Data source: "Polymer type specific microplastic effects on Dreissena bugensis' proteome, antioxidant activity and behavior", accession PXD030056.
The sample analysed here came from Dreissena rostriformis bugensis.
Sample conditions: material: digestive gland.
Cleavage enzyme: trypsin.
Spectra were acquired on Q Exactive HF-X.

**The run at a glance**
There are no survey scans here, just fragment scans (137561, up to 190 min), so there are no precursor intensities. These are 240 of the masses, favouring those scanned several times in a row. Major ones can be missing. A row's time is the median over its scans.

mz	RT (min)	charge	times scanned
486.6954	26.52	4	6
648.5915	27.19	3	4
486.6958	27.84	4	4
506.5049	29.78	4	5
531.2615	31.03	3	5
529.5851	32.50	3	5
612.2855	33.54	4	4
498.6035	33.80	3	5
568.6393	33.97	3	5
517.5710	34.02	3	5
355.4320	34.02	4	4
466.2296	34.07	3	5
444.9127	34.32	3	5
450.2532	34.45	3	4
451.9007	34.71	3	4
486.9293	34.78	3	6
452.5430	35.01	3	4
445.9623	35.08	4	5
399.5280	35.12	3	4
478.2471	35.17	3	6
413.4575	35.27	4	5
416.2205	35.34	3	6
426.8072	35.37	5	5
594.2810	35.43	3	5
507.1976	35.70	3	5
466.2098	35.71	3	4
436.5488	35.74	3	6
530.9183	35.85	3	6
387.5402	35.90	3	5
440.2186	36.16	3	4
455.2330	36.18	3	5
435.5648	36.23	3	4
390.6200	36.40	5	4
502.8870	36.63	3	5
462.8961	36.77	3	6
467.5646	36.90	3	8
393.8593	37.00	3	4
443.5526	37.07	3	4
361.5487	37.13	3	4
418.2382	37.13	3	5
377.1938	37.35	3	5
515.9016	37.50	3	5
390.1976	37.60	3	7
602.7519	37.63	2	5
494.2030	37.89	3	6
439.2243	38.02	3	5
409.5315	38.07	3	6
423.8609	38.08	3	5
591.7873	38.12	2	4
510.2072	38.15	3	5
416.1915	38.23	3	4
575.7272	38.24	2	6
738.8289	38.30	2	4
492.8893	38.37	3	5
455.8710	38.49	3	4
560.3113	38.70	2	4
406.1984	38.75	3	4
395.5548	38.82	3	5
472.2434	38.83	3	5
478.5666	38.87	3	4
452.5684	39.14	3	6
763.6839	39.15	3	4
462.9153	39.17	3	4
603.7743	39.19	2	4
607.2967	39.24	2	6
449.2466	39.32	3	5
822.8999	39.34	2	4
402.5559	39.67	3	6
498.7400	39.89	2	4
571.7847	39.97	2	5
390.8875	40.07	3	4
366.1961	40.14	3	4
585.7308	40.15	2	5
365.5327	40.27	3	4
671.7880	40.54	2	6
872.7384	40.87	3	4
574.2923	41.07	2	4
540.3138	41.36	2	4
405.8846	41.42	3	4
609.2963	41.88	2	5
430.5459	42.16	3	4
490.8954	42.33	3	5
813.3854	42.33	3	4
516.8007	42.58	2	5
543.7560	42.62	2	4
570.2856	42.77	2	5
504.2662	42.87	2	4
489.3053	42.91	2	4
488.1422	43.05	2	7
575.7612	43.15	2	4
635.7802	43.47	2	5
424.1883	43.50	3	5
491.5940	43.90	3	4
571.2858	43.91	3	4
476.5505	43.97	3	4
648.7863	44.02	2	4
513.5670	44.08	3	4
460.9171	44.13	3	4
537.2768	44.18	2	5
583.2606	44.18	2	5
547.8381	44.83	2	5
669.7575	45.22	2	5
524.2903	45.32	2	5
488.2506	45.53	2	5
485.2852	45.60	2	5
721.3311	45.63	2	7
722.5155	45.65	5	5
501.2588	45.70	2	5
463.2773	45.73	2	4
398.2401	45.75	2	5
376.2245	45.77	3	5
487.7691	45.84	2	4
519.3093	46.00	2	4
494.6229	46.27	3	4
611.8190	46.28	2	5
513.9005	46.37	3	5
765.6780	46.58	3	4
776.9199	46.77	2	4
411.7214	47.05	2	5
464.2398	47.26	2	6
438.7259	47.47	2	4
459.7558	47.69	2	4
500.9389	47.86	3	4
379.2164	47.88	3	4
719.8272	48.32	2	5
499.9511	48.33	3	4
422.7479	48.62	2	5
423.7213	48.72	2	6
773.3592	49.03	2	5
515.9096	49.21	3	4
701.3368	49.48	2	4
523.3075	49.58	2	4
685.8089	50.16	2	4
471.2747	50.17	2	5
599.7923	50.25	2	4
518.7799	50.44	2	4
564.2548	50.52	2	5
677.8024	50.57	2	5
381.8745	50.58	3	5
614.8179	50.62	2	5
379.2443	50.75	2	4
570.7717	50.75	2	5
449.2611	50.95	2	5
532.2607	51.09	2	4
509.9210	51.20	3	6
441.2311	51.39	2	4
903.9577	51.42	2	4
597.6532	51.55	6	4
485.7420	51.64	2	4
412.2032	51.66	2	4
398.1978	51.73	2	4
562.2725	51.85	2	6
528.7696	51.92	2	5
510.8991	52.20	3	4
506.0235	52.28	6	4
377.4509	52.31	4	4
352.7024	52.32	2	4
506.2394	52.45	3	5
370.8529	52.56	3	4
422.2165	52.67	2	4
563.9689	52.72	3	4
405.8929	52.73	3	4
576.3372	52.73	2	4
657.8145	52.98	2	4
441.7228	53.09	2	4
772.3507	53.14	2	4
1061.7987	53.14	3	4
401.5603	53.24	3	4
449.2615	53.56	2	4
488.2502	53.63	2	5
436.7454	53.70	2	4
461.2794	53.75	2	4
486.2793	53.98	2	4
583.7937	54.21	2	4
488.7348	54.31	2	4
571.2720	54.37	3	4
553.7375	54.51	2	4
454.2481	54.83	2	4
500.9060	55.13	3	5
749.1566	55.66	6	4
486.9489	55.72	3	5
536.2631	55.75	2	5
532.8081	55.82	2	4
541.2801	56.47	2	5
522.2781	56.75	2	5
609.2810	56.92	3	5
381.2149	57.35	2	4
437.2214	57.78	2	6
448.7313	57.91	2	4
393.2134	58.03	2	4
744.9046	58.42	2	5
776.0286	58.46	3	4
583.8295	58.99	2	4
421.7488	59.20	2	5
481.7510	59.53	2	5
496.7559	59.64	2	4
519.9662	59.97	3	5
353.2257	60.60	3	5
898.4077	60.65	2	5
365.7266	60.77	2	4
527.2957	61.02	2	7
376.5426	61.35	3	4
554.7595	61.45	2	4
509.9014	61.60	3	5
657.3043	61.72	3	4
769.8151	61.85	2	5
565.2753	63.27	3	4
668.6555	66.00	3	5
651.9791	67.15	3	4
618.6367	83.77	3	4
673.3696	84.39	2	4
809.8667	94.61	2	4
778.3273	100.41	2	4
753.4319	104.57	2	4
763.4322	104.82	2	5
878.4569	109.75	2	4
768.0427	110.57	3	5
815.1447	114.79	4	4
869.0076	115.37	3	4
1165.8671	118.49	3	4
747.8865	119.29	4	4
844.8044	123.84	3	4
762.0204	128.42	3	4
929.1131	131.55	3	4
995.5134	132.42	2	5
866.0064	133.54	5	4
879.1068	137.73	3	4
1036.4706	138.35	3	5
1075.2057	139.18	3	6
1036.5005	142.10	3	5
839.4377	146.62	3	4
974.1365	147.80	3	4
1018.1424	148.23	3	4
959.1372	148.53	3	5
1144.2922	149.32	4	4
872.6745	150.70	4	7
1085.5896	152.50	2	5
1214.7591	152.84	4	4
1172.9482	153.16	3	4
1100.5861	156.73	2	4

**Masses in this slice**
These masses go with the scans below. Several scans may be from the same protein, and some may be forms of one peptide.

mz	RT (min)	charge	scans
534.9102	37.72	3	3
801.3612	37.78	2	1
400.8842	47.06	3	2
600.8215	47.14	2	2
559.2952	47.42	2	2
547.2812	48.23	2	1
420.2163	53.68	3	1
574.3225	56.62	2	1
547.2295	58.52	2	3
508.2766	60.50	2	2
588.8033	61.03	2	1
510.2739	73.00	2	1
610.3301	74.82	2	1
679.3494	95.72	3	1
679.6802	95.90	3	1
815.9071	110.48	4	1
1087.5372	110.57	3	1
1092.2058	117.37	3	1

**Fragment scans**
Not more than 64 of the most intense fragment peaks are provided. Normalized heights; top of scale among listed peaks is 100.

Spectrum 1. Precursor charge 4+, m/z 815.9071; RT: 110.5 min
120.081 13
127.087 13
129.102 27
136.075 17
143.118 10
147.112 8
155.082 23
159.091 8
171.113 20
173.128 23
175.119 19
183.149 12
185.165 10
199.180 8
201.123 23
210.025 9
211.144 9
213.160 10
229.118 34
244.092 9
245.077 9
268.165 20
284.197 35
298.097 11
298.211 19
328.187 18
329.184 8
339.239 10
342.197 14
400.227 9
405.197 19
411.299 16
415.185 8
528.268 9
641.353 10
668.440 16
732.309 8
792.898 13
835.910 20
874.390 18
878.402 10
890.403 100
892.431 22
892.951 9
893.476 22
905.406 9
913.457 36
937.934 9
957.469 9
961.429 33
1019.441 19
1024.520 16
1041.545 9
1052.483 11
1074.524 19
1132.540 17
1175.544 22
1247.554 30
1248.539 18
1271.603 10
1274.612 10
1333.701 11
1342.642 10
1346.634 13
Match: GPLVLTGHGEGDSQDISAALADDKPMYALYR, tentative
Fragment matches: 127.09 = a2 | 136.08 = Imm-Y | 155.08 = b2 | 175.12 = y1 | 268.17 = b3 | 913.46 = y7 | 1024.52 = y8-17 | 1041.55 = y8 | 1271.60 = y10 | 1342.64 = y11

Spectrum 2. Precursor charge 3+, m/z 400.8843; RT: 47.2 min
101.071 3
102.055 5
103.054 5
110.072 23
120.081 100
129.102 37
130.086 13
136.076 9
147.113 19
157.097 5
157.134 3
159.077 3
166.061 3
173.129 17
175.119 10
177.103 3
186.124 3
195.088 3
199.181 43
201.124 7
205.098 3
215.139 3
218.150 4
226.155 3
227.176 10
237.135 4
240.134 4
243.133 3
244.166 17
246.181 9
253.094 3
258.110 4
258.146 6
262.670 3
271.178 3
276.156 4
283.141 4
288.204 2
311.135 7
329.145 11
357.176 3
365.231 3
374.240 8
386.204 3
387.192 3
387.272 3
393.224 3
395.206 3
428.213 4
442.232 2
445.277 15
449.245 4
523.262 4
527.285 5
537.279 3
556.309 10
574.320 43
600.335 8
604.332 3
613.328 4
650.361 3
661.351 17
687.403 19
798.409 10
Match: FGVVHGSIQEK, firm
Fragment matches: 101.07 = Imm-Q | 102.06 = Imm-E | 110.07 = Imm-H | 120.08 = Imm-F | 129.10 = y1-18 | 130.09 = y1-17 | 147.11 = y1 | 177.10 = a2 | 205.10 = b2 | 258.15 = y2-18 | 276.16 = y2 | 386.20 = y3-18 | 387.19 = y3-17 | 393.22 = int. GVVH | 395.21 = precursor-17(3+) | 449.25 = y8(2+) | 527.29 = y10(2+) | 604.33 = y5 | 661.35 = y6 | 798.41 = y7

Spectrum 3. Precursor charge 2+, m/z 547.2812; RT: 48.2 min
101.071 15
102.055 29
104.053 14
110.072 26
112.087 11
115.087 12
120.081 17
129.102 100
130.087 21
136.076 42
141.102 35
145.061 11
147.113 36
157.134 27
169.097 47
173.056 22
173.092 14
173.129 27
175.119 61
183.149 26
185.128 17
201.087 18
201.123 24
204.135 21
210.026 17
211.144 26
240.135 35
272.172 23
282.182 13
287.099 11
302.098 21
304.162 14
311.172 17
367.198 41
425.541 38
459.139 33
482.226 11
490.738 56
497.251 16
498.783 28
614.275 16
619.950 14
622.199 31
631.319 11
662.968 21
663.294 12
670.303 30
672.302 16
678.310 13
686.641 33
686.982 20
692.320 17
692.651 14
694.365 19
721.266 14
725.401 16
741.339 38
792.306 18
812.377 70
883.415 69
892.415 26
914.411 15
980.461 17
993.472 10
Match: LPAAASTDYGK, firm
Fragment matches: 129.10 = y1-18 | 130.09 = y1-17 | 136.08 = Imm-Y | 147.11 = y1 | 183.15 = a2 | 204.14 = y2 | 211.14 = b2 | 240.14 = int. PAA | 282.18 = b3 | 311.17 = int. PAAA | 367.20 = y3 | 482.23 = y4 | 490.74 = y10(2+) | 670.30 = y6 | 741.34 = y7 | 812.38 = y8 | 883.42 = y9 | 980.46 = y10

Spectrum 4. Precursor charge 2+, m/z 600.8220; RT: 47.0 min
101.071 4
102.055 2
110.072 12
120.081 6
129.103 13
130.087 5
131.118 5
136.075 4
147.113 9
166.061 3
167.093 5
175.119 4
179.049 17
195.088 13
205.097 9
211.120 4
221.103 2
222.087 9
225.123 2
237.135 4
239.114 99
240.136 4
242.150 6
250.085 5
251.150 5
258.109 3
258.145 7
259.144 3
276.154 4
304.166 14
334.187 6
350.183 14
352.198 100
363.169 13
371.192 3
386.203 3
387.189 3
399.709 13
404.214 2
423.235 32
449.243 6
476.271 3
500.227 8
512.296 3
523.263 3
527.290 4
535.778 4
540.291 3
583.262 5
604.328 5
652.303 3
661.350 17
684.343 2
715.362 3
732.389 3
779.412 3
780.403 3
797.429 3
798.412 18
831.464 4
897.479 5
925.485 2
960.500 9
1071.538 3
The same neutral mass as scan 2, in a different charge state and at about the same time. Recurring here: scan 2's b2, y1, y2, y5, y6, y7, y8(2+) and y10(2+).
Match: FGVVHGSIQEK, firm
Fragment matches: 101.07 = Imm-Q | 102.06 = Imm-E | 110.07 = Imm-H | 120.08 = Imm-F | 129.10 = y1-18 | 130.09 = y1-17 | 147.11 = y1 | 205.10 = b2 | 258.15 = y2-18 | 276.15 = y2 | 304.17 = b3 | 386.20 = y3-18 | 387.19 = y3-17 | 399.71 = y7(2+) | 404.21 = y3 | 449.24 = y8(2+) | 512.30 = a5 | 527.29 = y10(2+) | 540.29 = b5 | 604.33 = y5 | 661.35 = y6 | 684.34 = b7 | 779.41 = b8-18 | 780.40 = y7-18 | 797.43 = b8 | 798.41 = y7 | 897.48 = y8 | 925.49 = b9
Probable co-eluting peptide: IQEVQQSIEK/2 at m/z 601.32, with 242.15 = b2 | 371.19 = b3 | 476.27 = y4 | 732.39 = y6 | 960.50 = y8

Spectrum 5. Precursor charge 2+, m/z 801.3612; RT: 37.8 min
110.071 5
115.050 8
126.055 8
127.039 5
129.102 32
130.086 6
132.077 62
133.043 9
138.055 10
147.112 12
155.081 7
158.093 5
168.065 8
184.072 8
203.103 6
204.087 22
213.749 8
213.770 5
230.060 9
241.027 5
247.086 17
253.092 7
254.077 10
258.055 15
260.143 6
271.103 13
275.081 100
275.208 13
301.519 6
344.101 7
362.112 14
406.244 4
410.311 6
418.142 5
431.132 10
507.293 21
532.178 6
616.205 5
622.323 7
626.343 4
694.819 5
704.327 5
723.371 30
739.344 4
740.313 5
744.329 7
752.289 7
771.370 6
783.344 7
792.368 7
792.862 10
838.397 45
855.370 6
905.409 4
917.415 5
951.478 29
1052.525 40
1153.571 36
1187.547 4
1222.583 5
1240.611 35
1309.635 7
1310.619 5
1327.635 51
Match: NC(+57.02)SSTTIDTDTMKK, firm
Fragment matches: 129.10 = y1-18 | 130.09 = y1-17 | 133.04 = Imm-C(cam) | 147.11 = y1 | 203.10 = int. TT | 247.09 = a2 | 258.06 = b2-17 | 260.14 = int. MK | 275.08 = b2 | 275.21 = y2 | 344.10 = b3-18 | 362.11 = b3 | 406.24 = y3 | 431.13 = b4-18 | 507.29 = y4 | 532.18 = b5-18 | 622.32 = y5 | 723.37 = y6 | 744.33 = y13(2+) | 838.40 = y7 | 951.48 = y8 | 1052.53 = y9 | 1153.57 = y10 | 1222.58 = y11-18 | 1240.61 = y11 | 1309.64 = y12-18 | 1310.62 = y12-17 | 1327.64 = y12

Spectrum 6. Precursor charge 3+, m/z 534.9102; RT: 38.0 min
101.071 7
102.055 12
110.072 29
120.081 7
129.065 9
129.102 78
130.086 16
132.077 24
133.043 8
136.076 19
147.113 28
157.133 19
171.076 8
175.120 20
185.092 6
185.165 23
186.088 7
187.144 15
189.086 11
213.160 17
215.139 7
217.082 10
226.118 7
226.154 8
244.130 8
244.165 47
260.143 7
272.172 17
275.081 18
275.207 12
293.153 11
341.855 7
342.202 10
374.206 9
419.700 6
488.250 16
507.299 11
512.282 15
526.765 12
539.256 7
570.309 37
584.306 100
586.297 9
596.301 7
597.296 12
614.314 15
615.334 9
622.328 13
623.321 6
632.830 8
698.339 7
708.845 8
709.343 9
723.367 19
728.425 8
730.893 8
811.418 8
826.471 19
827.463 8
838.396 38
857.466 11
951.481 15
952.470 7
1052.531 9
Match: NC(+57.02)SSTTIDTDTMKK with an M+1 precursor, firm
Fragment matches: 129.10 = y1-18 | 130.09 = y1-17 | 133.04 = Imm-C(cam) | 147.11 = y1 | 275.08 = b2 | 275.21 = y2 | 419.70 = y7(2+) | 507.30 = y4 | 526.77 = y9(2+) | 622.33 = y5 | 723.37 = y6 | 838.40 = y7 | 951.48 = y8 | 1052.53 = y9

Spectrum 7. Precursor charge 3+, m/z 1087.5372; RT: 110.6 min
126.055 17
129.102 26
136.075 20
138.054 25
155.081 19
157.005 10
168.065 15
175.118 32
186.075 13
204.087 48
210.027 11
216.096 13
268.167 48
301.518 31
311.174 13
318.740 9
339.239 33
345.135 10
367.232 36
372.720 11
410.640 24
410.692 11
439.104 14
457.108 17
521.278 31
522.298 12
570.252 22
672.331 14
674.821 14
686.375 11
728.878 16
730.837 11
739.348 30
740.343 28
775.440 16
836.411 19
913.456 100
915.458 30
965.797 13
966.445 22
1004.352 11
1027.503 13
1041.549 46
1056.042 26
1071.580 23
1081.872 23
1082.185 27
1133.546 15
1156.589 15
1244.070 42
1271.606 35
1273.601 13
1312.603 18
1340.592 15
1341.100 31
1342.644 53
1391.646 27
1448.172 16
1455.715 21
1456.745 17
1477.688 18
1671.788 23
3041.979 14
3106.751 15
Match: GPLVLTGHGEGDSQDISAALADDKPMYALYR, firm
Fragment matches: 136.08 = Imm-Y | 155.08 = b2 | 175.12 = y1 | 268.17 = b3 | 339.24 = a4 | 367.23 = b4 | 521.28 = y8(2+) | 522.30 = y4 | 674.82 = b14(2+) | 739.35 = int. PMYALY | 775.44 = b8 | 913.46 = y7 | 1041.55 = y8 | 1081.87 = precursor-17(3+) | 1133.55 = b12 | 1156.59 = y9 | 1271.61 = y10 | 1340.59 = y25(2+) | 1341.10 = y25(2+) isotope | 1342.64 = y11 | 1455.72 = y12

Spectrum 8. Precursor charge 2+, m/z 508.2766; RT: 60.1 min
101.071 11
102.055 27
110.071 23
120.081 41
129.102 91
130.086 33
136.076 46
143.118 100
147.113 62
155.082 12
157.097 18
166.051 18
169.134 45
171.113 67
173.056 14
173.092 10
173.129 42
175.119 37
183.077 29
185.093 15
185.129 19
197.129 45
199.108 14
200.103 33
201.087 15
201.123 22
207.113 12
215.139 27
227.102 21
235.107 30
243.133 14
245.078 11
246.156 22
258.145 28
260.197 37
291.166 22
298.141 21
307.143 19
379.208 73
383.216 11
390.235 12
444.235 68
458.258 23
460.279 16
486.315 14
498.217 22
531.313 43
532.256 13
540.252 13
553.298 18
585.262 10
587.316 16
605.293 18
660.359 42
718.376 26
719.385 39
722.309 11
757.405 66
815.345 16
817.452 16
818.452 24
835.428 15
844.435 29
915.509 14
Match: GLSPEAAELK with an M+1 precursor, firm
Fragment matches: 102.06 = Imm-E | 129.10 = y1-18 | 130.09 = y1-17 | 143.12 = a2 | 147.11 = y1 | 171.11 = b2 | 258.15 = b3 | 260.20 = y2 | 298.14 = int. PEA | 379.21 = y7(2+) | 460.28 = y4 | 498.22 = int. PEAAE | 531.31 = y5 | 660.36 = y6 | 757.41 = y7 | 844.44 = y8

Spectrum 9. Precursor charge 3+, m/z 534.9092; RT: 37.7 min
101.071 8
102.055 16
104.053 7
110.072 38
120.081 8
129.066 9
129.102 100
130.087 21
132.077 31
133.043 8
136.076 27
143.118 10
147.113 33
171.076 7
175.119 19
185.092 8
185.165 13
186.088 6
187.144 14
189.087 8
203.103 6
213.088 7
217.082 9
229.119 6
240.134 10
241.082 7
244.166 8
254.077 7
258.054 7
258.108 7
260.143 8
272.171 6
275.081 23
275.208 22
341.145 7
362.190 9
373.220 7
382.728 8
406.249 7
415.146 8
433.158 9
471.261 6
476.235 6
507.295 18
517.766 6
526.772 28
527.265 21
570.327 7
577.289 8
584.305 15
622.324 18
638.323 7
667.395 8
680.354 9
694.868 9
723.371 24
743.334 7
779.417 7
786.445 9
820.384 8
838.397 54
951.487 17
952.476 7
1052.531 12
Match: NC(+57.02)SSTTIDTDTMKK with an M+1 precursor, firm
Fragment matches: 104.05 = Imm-M | 129.10 = y1-18 | 130.09 = y1-17 | 133.04 = Imm-C(cam) | 147.11 = y1 | 258.05 = b2-17 | 275.08 = b2 | 275.21 = y2 | 362.19 = y6(2+) | 406.25 = y3 | 433.16 = int. DTDT | 507.30 = y4 | 517.77 = y9-18(2+) | 526.77 = y9(2+) | 577.29 = y10(2+) | 622.32 = y5 | 723.37 = y6 | 820.38 = y7-18 | 838.40 = y7 | 951.49 = y8 | 1052.53 = y9

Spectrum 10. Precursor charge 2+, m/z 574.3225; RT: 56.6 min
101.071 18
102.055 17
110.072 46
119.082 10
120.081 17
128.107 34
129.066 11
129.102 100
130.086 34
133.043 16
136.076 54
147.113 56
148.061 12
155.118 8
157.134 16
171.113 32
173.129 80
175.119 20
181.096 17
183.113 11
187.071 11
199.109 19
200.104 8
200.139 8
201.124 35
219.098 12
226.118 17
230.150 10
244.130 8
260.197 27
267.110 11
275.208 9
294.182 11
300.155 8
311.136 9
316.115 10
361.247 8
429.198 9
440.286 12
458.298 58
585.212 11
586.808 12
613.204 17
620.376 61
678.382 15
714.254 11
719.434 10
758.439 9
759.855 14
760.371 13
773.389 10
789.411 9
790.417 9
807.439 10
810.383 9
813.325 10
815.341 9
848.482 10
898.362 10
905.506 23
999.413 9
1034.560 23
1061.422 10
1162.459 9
Match: LGEEVPFTKK, firm
Fragment matches: 102.06 = Imm-E | 120.08 = Imm-F | 129.10 = y1-18 | 130.09 = y1-17 | 147.11 = y1 | 171.11 = b2 | 275.21 = y2 | 300.16 = b3 | 316.12 = int. GEE | 429.20 = b4 | 620.38 = y5 | 848.48 = y7 | 1034.56 = y9

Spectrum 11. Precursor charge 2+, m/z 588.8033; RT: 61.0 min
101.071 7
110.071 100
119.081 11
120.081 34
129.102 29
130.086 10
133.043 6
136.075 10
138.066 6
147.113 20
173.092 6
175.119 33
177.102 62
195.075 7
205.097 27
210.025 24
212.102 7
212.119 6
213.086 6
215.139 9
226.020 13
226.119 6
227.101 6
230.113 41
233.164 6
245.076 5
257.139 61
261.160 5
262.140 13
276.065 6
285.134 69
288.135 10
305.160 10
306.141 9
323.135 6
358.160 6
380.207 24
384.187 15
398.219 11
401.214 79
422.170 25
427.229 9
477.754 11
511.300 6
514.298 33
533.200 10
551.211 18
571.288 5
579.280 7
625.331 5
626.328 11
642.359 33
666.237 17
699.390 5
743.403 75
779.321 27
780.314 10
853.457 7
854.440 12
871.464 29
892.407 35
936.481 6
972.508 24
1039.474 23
Match: no reliable match

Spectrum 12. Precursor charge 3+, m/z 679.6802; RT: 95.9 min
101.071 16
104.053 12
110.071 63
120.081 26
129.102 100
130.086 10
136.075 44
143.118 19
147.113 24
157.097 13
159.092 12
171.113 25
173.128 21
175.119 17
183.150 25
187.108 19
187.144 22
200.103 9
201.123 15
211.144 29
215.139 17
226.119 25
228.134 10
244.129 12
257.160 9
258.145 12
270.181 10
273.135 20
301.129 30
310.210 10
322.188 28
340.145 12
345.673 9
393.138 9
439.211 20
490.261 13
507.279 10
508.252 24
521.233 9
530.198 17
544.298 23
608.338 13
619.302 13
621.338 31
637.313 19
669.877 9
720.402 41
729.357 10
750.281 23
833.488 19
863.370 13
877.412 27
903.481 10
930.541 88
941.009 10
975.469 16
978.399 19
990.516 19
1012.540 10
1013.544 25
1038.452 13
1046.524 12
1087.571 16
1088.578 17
Match: HYNDYGLDKPLVIGEFR with an M+1 precursor, good
Fragment matches: 110.07 = Imm-H | 120.08 = Imm-F | 136.08 = Imm-Y | 175.12 = y1 | 226.12 = y3(2+) | 270.18 = int. VIG | 273.14 = a2 | 301.13 = b2 | 310.21 = int. PLV | 322.19 = y2 | 393.14 = int. YND | 508.25 = y4 | 530.20 = b4 | 621.34 = y5 | 720.40 = y6 | 750.28 = b6 | 833.49 = y7 | 863.37 = b7 | 930.54 = y8 | 978.40 = b8

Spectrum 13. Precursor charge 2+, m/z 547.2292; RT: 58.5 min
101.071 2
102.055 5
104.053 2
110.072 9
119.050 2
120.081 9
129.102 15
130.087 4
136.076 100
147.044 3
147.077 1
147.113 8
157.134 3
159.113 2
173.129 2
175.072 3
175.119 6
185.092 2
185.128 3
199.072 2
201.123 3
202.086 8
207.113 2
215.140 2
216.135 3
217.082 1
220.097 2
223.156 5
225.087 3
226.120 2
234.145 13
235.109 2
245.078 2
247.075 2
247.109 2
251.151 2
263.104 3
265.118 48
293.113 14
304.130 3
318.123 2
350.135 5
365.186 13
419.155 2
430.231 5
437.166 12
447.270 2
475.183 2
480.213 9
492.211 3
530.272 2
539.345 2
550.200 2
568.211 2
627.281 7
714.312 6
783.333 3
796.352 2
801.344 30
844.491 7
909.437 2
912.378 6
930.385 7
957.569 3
Match: YESSFDMSK, firm
Fragment matches: 102.06 = Imm-E | 104.05 = Imm-M | 120.08 = Imm-F | 129.10 = y1-18 | 130.09 = y1-17 | 136.08 = Imm-Y | 147.08 = int. SS-28 | 147.11 = y1 | 175.07 = int. SS | 199.07 = int. ES-18 | 207.11 = int. SF-28 | 216.14 = y2-18 | 217.08 = int. ES | 234.15 = y2 | 235.11 = int. SF | 247.08 = int. DM | 263.10 = int. FD | 265.12 = a2 | 293.11 = b2 | 350.14 = int. SFD | 365.19 = y3 | 437.17 = int. SSFD | 480.21 = y4 | 627.28 = y5 | 714.31 = y6 | 783.33 = y7-18 | 801.34 = y7 | 912.38 = y8-18 | 930.39 = y8

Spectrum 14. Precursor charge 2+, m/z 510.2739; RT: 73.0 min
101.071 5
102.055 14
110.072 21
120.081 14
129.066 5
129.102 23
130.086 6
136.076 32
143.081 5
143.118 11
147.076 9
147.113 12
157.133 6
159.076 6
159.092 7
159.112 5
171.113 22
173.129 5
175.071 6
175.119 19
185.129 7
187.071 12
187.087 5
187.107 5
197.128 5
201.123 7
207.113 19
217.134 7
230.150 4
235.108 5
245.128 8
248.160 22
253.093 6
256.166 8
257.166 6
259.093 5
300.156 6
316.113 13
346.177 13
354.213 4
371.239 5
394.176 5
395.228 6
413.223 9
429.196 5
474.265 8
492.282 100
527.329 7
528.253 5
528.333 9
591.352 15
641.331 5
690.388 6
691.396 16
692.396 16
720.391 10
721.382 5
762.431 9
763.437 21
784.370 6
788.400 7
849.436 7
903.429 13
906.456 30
Relative to scan 10, the neutral mass is about 128.10 Da lighter. Shared peaks include that scan's b2, b3, b4 and y1. Shifted by that mass: scan 10's y5 to 492.28 (y4 here), y7 to 720.39 (y6 here), y9 to 906.46 (y8 here).
Match: LGEEVPFTK, firm
Fragment matches: 102.06 = Imm-E | 120.08 = Imm-F | 129.10 = y1-18 | 130.09 = y1-17 | 143.12 = a2 | 147.11 = y1 | 171.11 = b2 | 230.15 = y2-18 | 248.16 = y2 | 300.16 = b3 | 316.11 = int. GEE | 346.18 = int. PFT | 395.23 = y3 | 429.20 = b4 | 492.28 = y4 | 591.35 = y5 | 720.39 = y6 | 849.44 = y7 | 906.46 = y8

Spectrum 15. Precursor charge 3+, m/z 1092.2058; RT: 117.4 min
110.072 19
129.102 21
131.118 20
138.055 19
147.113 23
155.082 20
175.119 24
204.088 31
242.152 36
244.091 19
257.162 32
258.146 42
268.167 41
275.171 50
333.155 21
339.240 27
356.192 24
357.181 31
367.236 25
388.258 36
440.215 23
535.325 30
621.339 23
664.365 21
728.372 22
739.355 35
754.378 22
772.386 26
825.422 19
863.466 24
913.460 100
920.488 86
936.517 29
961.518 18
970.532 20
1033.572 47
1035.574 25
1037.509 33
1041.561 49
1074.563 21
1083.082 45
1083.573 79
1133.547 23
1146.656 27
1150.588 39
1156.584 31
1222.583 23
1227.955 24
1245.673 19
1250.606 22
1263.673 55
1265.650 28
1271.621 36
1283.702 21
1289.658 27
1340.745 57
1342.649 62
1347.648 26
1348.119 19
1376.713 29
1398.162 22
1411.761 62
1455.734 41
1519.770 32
Match: unassigned

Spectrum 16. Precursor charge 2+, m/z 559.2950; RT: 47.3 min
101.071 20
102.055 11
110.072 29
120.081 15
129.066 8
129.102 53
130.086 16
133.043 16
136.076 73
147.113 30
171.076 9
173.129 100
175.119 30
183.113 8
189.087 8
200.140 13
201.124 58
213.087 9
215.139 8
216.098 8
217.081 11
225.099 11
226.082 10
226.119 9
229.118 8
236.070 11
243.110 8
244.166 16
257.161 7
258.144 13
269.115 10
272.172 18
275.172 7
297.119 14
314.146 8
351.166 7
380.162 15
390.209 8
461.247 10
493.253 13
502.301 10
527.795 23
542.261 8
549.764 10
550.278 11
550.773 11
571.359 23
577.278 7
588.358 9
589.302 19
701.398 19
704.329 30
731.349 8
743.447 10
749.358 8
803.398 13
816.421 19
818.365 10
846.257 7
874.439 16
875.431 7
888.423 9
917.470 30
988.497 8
Match: SLTDAQNLQK, firm
Fragment matches: 101.07 = Imm-Q | 129.10 = y1-18 | 130.09 = y1-17 | 147.11 = y1 | 173.13 = a2 | 183.11 = b2-18 | 201.12 = b2 | 257.16 = y2-18 | 258.14 = y2-17 | 275.17 = y2 | 314.15 = int. AQN | 502.30 = y4 | 701.40 = y6 | 816.42 = y7 | 917.47 = y8

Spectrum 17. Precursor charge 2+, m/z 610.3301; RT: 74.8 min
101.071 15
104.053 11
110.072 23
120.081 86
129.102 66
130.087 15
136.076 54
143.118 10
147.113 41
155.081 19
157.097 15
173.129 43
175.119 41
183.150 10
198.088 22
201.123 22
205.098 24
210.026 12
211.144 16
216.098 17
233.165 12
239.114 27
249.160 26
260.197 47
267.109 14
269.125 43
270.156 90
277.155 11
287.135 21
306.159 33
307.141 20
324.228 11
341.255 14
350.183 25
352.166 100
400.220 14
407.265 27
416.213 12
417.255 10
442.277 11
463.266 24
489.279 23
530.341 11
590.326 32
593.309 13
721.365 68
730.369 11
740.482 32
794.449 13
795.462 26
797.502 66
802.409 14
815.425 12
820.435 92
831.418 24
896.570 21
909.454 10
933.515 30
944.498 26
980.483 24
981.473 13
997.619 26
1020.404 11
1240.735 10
Match: GASAIVMTGGLSR, good
Fragment matches: 101.07 = a2 | 104.05 = Imm-M | 175.12 = y1 | 198.09 = b3-18 | 216.10 = b3 | 269.13 = b4-18 | 287.14 = b4 | 400.22 = b5 | 489.28 = y5 | 590.33 = y6 | 721.37 = y7 | 820.44 = y8 | 933.52 = y9

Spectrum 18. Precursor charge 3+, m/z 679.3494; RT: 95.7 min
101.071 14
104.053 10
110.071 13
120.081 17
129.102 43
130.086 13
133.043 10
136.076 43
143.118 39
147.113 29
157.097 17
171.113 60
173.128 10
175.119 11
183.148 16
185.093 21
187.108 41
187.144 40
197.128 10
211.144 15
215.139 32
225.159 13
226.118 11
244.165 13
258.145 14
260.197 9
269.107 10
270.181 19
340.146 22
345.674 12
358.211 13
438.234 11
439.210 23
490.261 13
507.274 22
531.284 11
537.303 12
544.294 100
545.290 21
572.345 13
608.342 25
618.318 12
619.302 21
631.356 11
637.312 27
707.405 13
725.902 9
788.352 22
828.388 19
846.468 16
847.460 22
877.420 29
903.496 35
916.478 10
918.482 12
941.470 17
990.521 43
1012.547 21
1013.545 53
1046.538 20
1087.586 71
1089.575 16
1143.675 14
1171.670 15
Match: MHAVPTPLAQIMQQSQQK, firm
Fragment matches: 101.07 = Imm-Q | 104.05 = Imm-M | 110.07 = Imm-H | 129.10 = y1-18 | 130.09 = y1-17 | 147.11 = y1 | 258.15 = y2-17 | 269.11 = b2 | 340.15 = b3 | 439.21 = b4 | 490.26 = y4 | 608.34 = int. PTPLAQ | 618.32 = y5 | 619.30 = b6-18 | 637.31 = b6 | 847.46 = b8 | 877.42 = y7 | 918.48 = b9 | 990.52 = y8 | 1046.54 = b10

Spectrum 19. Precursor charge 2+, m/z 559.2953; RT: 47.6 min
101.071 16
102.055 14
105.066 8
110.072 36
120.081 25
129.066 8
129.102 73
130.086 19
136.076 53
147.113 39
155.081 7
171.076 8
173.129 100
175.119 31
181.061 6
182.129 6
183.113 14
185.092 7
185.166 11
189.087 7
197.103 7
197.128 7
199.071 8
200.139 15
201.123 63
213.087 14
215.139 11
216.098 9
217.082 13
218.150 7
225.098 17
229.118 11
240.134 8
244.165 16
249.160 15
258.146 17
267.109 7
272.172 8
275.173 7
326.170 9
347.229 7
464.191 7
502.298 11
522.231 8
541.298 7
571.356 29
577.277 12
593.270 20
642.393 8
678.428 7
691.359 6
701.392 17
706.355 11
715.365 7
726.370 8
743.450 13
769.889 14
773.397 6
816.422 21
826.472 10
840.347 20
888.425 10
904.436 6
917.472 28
Same precursor as scan 16 and at about the same time. Shared peaks include scan 16's b2, y1, y2, y4, y6, y7 and y8.
Match: SLTDAQNLQK, firm
Fragment matches: 101.07 = Imm-Q | 129.10 = y1-18 | 130.09 = y1-17 | 147.11 = y1 | 173.13 = a2 | 183.11 = b2-18 | 201.12 = b2 | 258.15 = y2-17 | 275.17 = y2 | 502.30 = y4 | 701.39 = y6 | 816.42 = y7 | 917.47 = y8

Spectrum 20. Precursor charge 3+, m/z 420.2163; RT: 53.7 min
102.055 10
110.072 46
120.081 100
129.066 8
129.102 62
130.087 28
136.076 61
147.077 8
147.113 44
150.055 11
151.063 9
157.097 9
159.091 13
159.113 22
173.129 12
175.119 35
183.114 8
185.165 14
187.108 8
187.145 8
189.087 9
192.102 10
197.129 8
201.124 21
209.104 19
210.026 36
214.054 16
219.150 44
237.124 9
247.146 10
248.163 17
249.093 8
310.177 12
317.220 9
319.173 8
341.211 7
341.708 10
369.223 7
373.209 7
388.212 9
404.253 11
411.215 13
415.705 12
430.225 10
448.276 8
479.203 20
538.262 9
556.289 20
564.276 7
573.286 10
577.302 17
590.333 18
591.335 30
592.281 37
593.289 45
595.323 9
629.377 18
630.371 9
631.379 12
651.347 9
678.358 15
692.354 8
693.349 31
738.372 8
Match: ISVEHHSFFR, firm
Fragment matches: 102.06 = Imm-E | 110.07 = Imm-H | 120.08 = Imm-F | 173.13 = a2 | 175.12 = y1 | 183.11 = b2-18 | 201.12 = b2 | 415.71 = y6(2+) | 556.29 = y4 | 564.28 = y9-18(2+) | 693.35 = y5

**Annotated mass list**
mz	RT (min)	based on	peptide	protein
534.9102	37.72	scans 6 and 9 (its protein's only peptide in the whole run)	NC(+57.02)SSTTIDTDTMKK with an M+1 precursor	Uncharacterized protein (A0A9D4GPM3) (rests on one peptide)
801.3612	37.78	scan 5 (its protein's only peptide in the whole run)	NC(+57.02)SSTTIDTDTMKK	Uncharacterized protein (A0A9D4GPM3) (rests on one peptide)
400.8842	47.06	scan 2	FGVVHGSIQEK	Coactosin-like protein (A0A9D4J1C8)
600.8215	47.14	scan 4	FGVVHGSIQEK	Coactosin-like protein (A0A9D4J1C8)
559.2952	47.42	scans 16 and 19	SLTDAQNLQK	Uncharacterized protein (A0A9D4LA38)
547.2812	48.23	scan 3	LPAAASTDYGK	Uncharacterized protein (A0A9D4LA38)
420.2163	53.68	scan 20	ISVEHHSFFR	FERM domain-containing protein (A0A9D4K3X8)
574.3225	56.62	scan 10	LGEEVPFTKK	Coactosin-like protein (A0A9D4J1C8)
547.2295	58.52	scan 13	YESSFDMSK	Coactosin-like protein (A0A9D4J1C8)
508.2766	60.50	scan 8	GLSPEAAELK with an M+1 precursor	FERM domain-containing protein (A0A9D4K3X8)
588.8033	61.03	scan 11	unknown	-
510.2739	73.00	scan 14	LGEEVPFTK	Coactosin-like protein (A0A9D4J1C8)
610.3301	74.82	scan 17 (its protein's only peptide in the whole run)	GASAIVMTGGLSR	Uncharacterized protein (A0A9D4KIX5) (rests on one peptide)
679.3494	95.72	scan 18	MHAVPTPLAQIMQQSQQK	FERM domain-containing protein (A0A9D4K3X8)
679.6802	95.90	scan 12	HYNDYGLDKPLVIGEFR with an M+1 precursor	-
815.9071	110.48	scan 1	GPLVLTGHGEGDSQDISAALADDKPMYALYR (uncertain)	Coactosin-like protein (A0A9D4J1C8), if the peptide is right
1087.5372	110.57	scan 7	GPLVLTGHGEGDSQDISAALADDKPMYALYR	Coactosin-like protein (A0A9D4J1C8)
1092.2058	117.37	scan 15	unknown	-

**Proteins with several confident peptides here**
- Scans 2, 4, 7, 10, 13 and 14: 5 peptides of Coactosin-like protein (DPMN_149713, A0A9D4J1C8, Dreissena polymorpha). These scans cover residues 70-78, 88-97, 100-110 and 216-246 of its 323 residues. Scan 1 may belong here too.
- Scans 3, 16 and 19: 2 peptides of Uncharacterized protein (DPMN_097331, A0A9D4LA38, Dreissena polymorpha). These scans cover residues 42-62 of its 111 residues.
- Scans 8, 18 and 20: 3 peptides of FERM domain-containing protein (DPMN_105862, A0A9D4K3X8, Dreissena polymorpha). These scans cover residues 1-10, 104-113 and 275-292 of its 514 residues.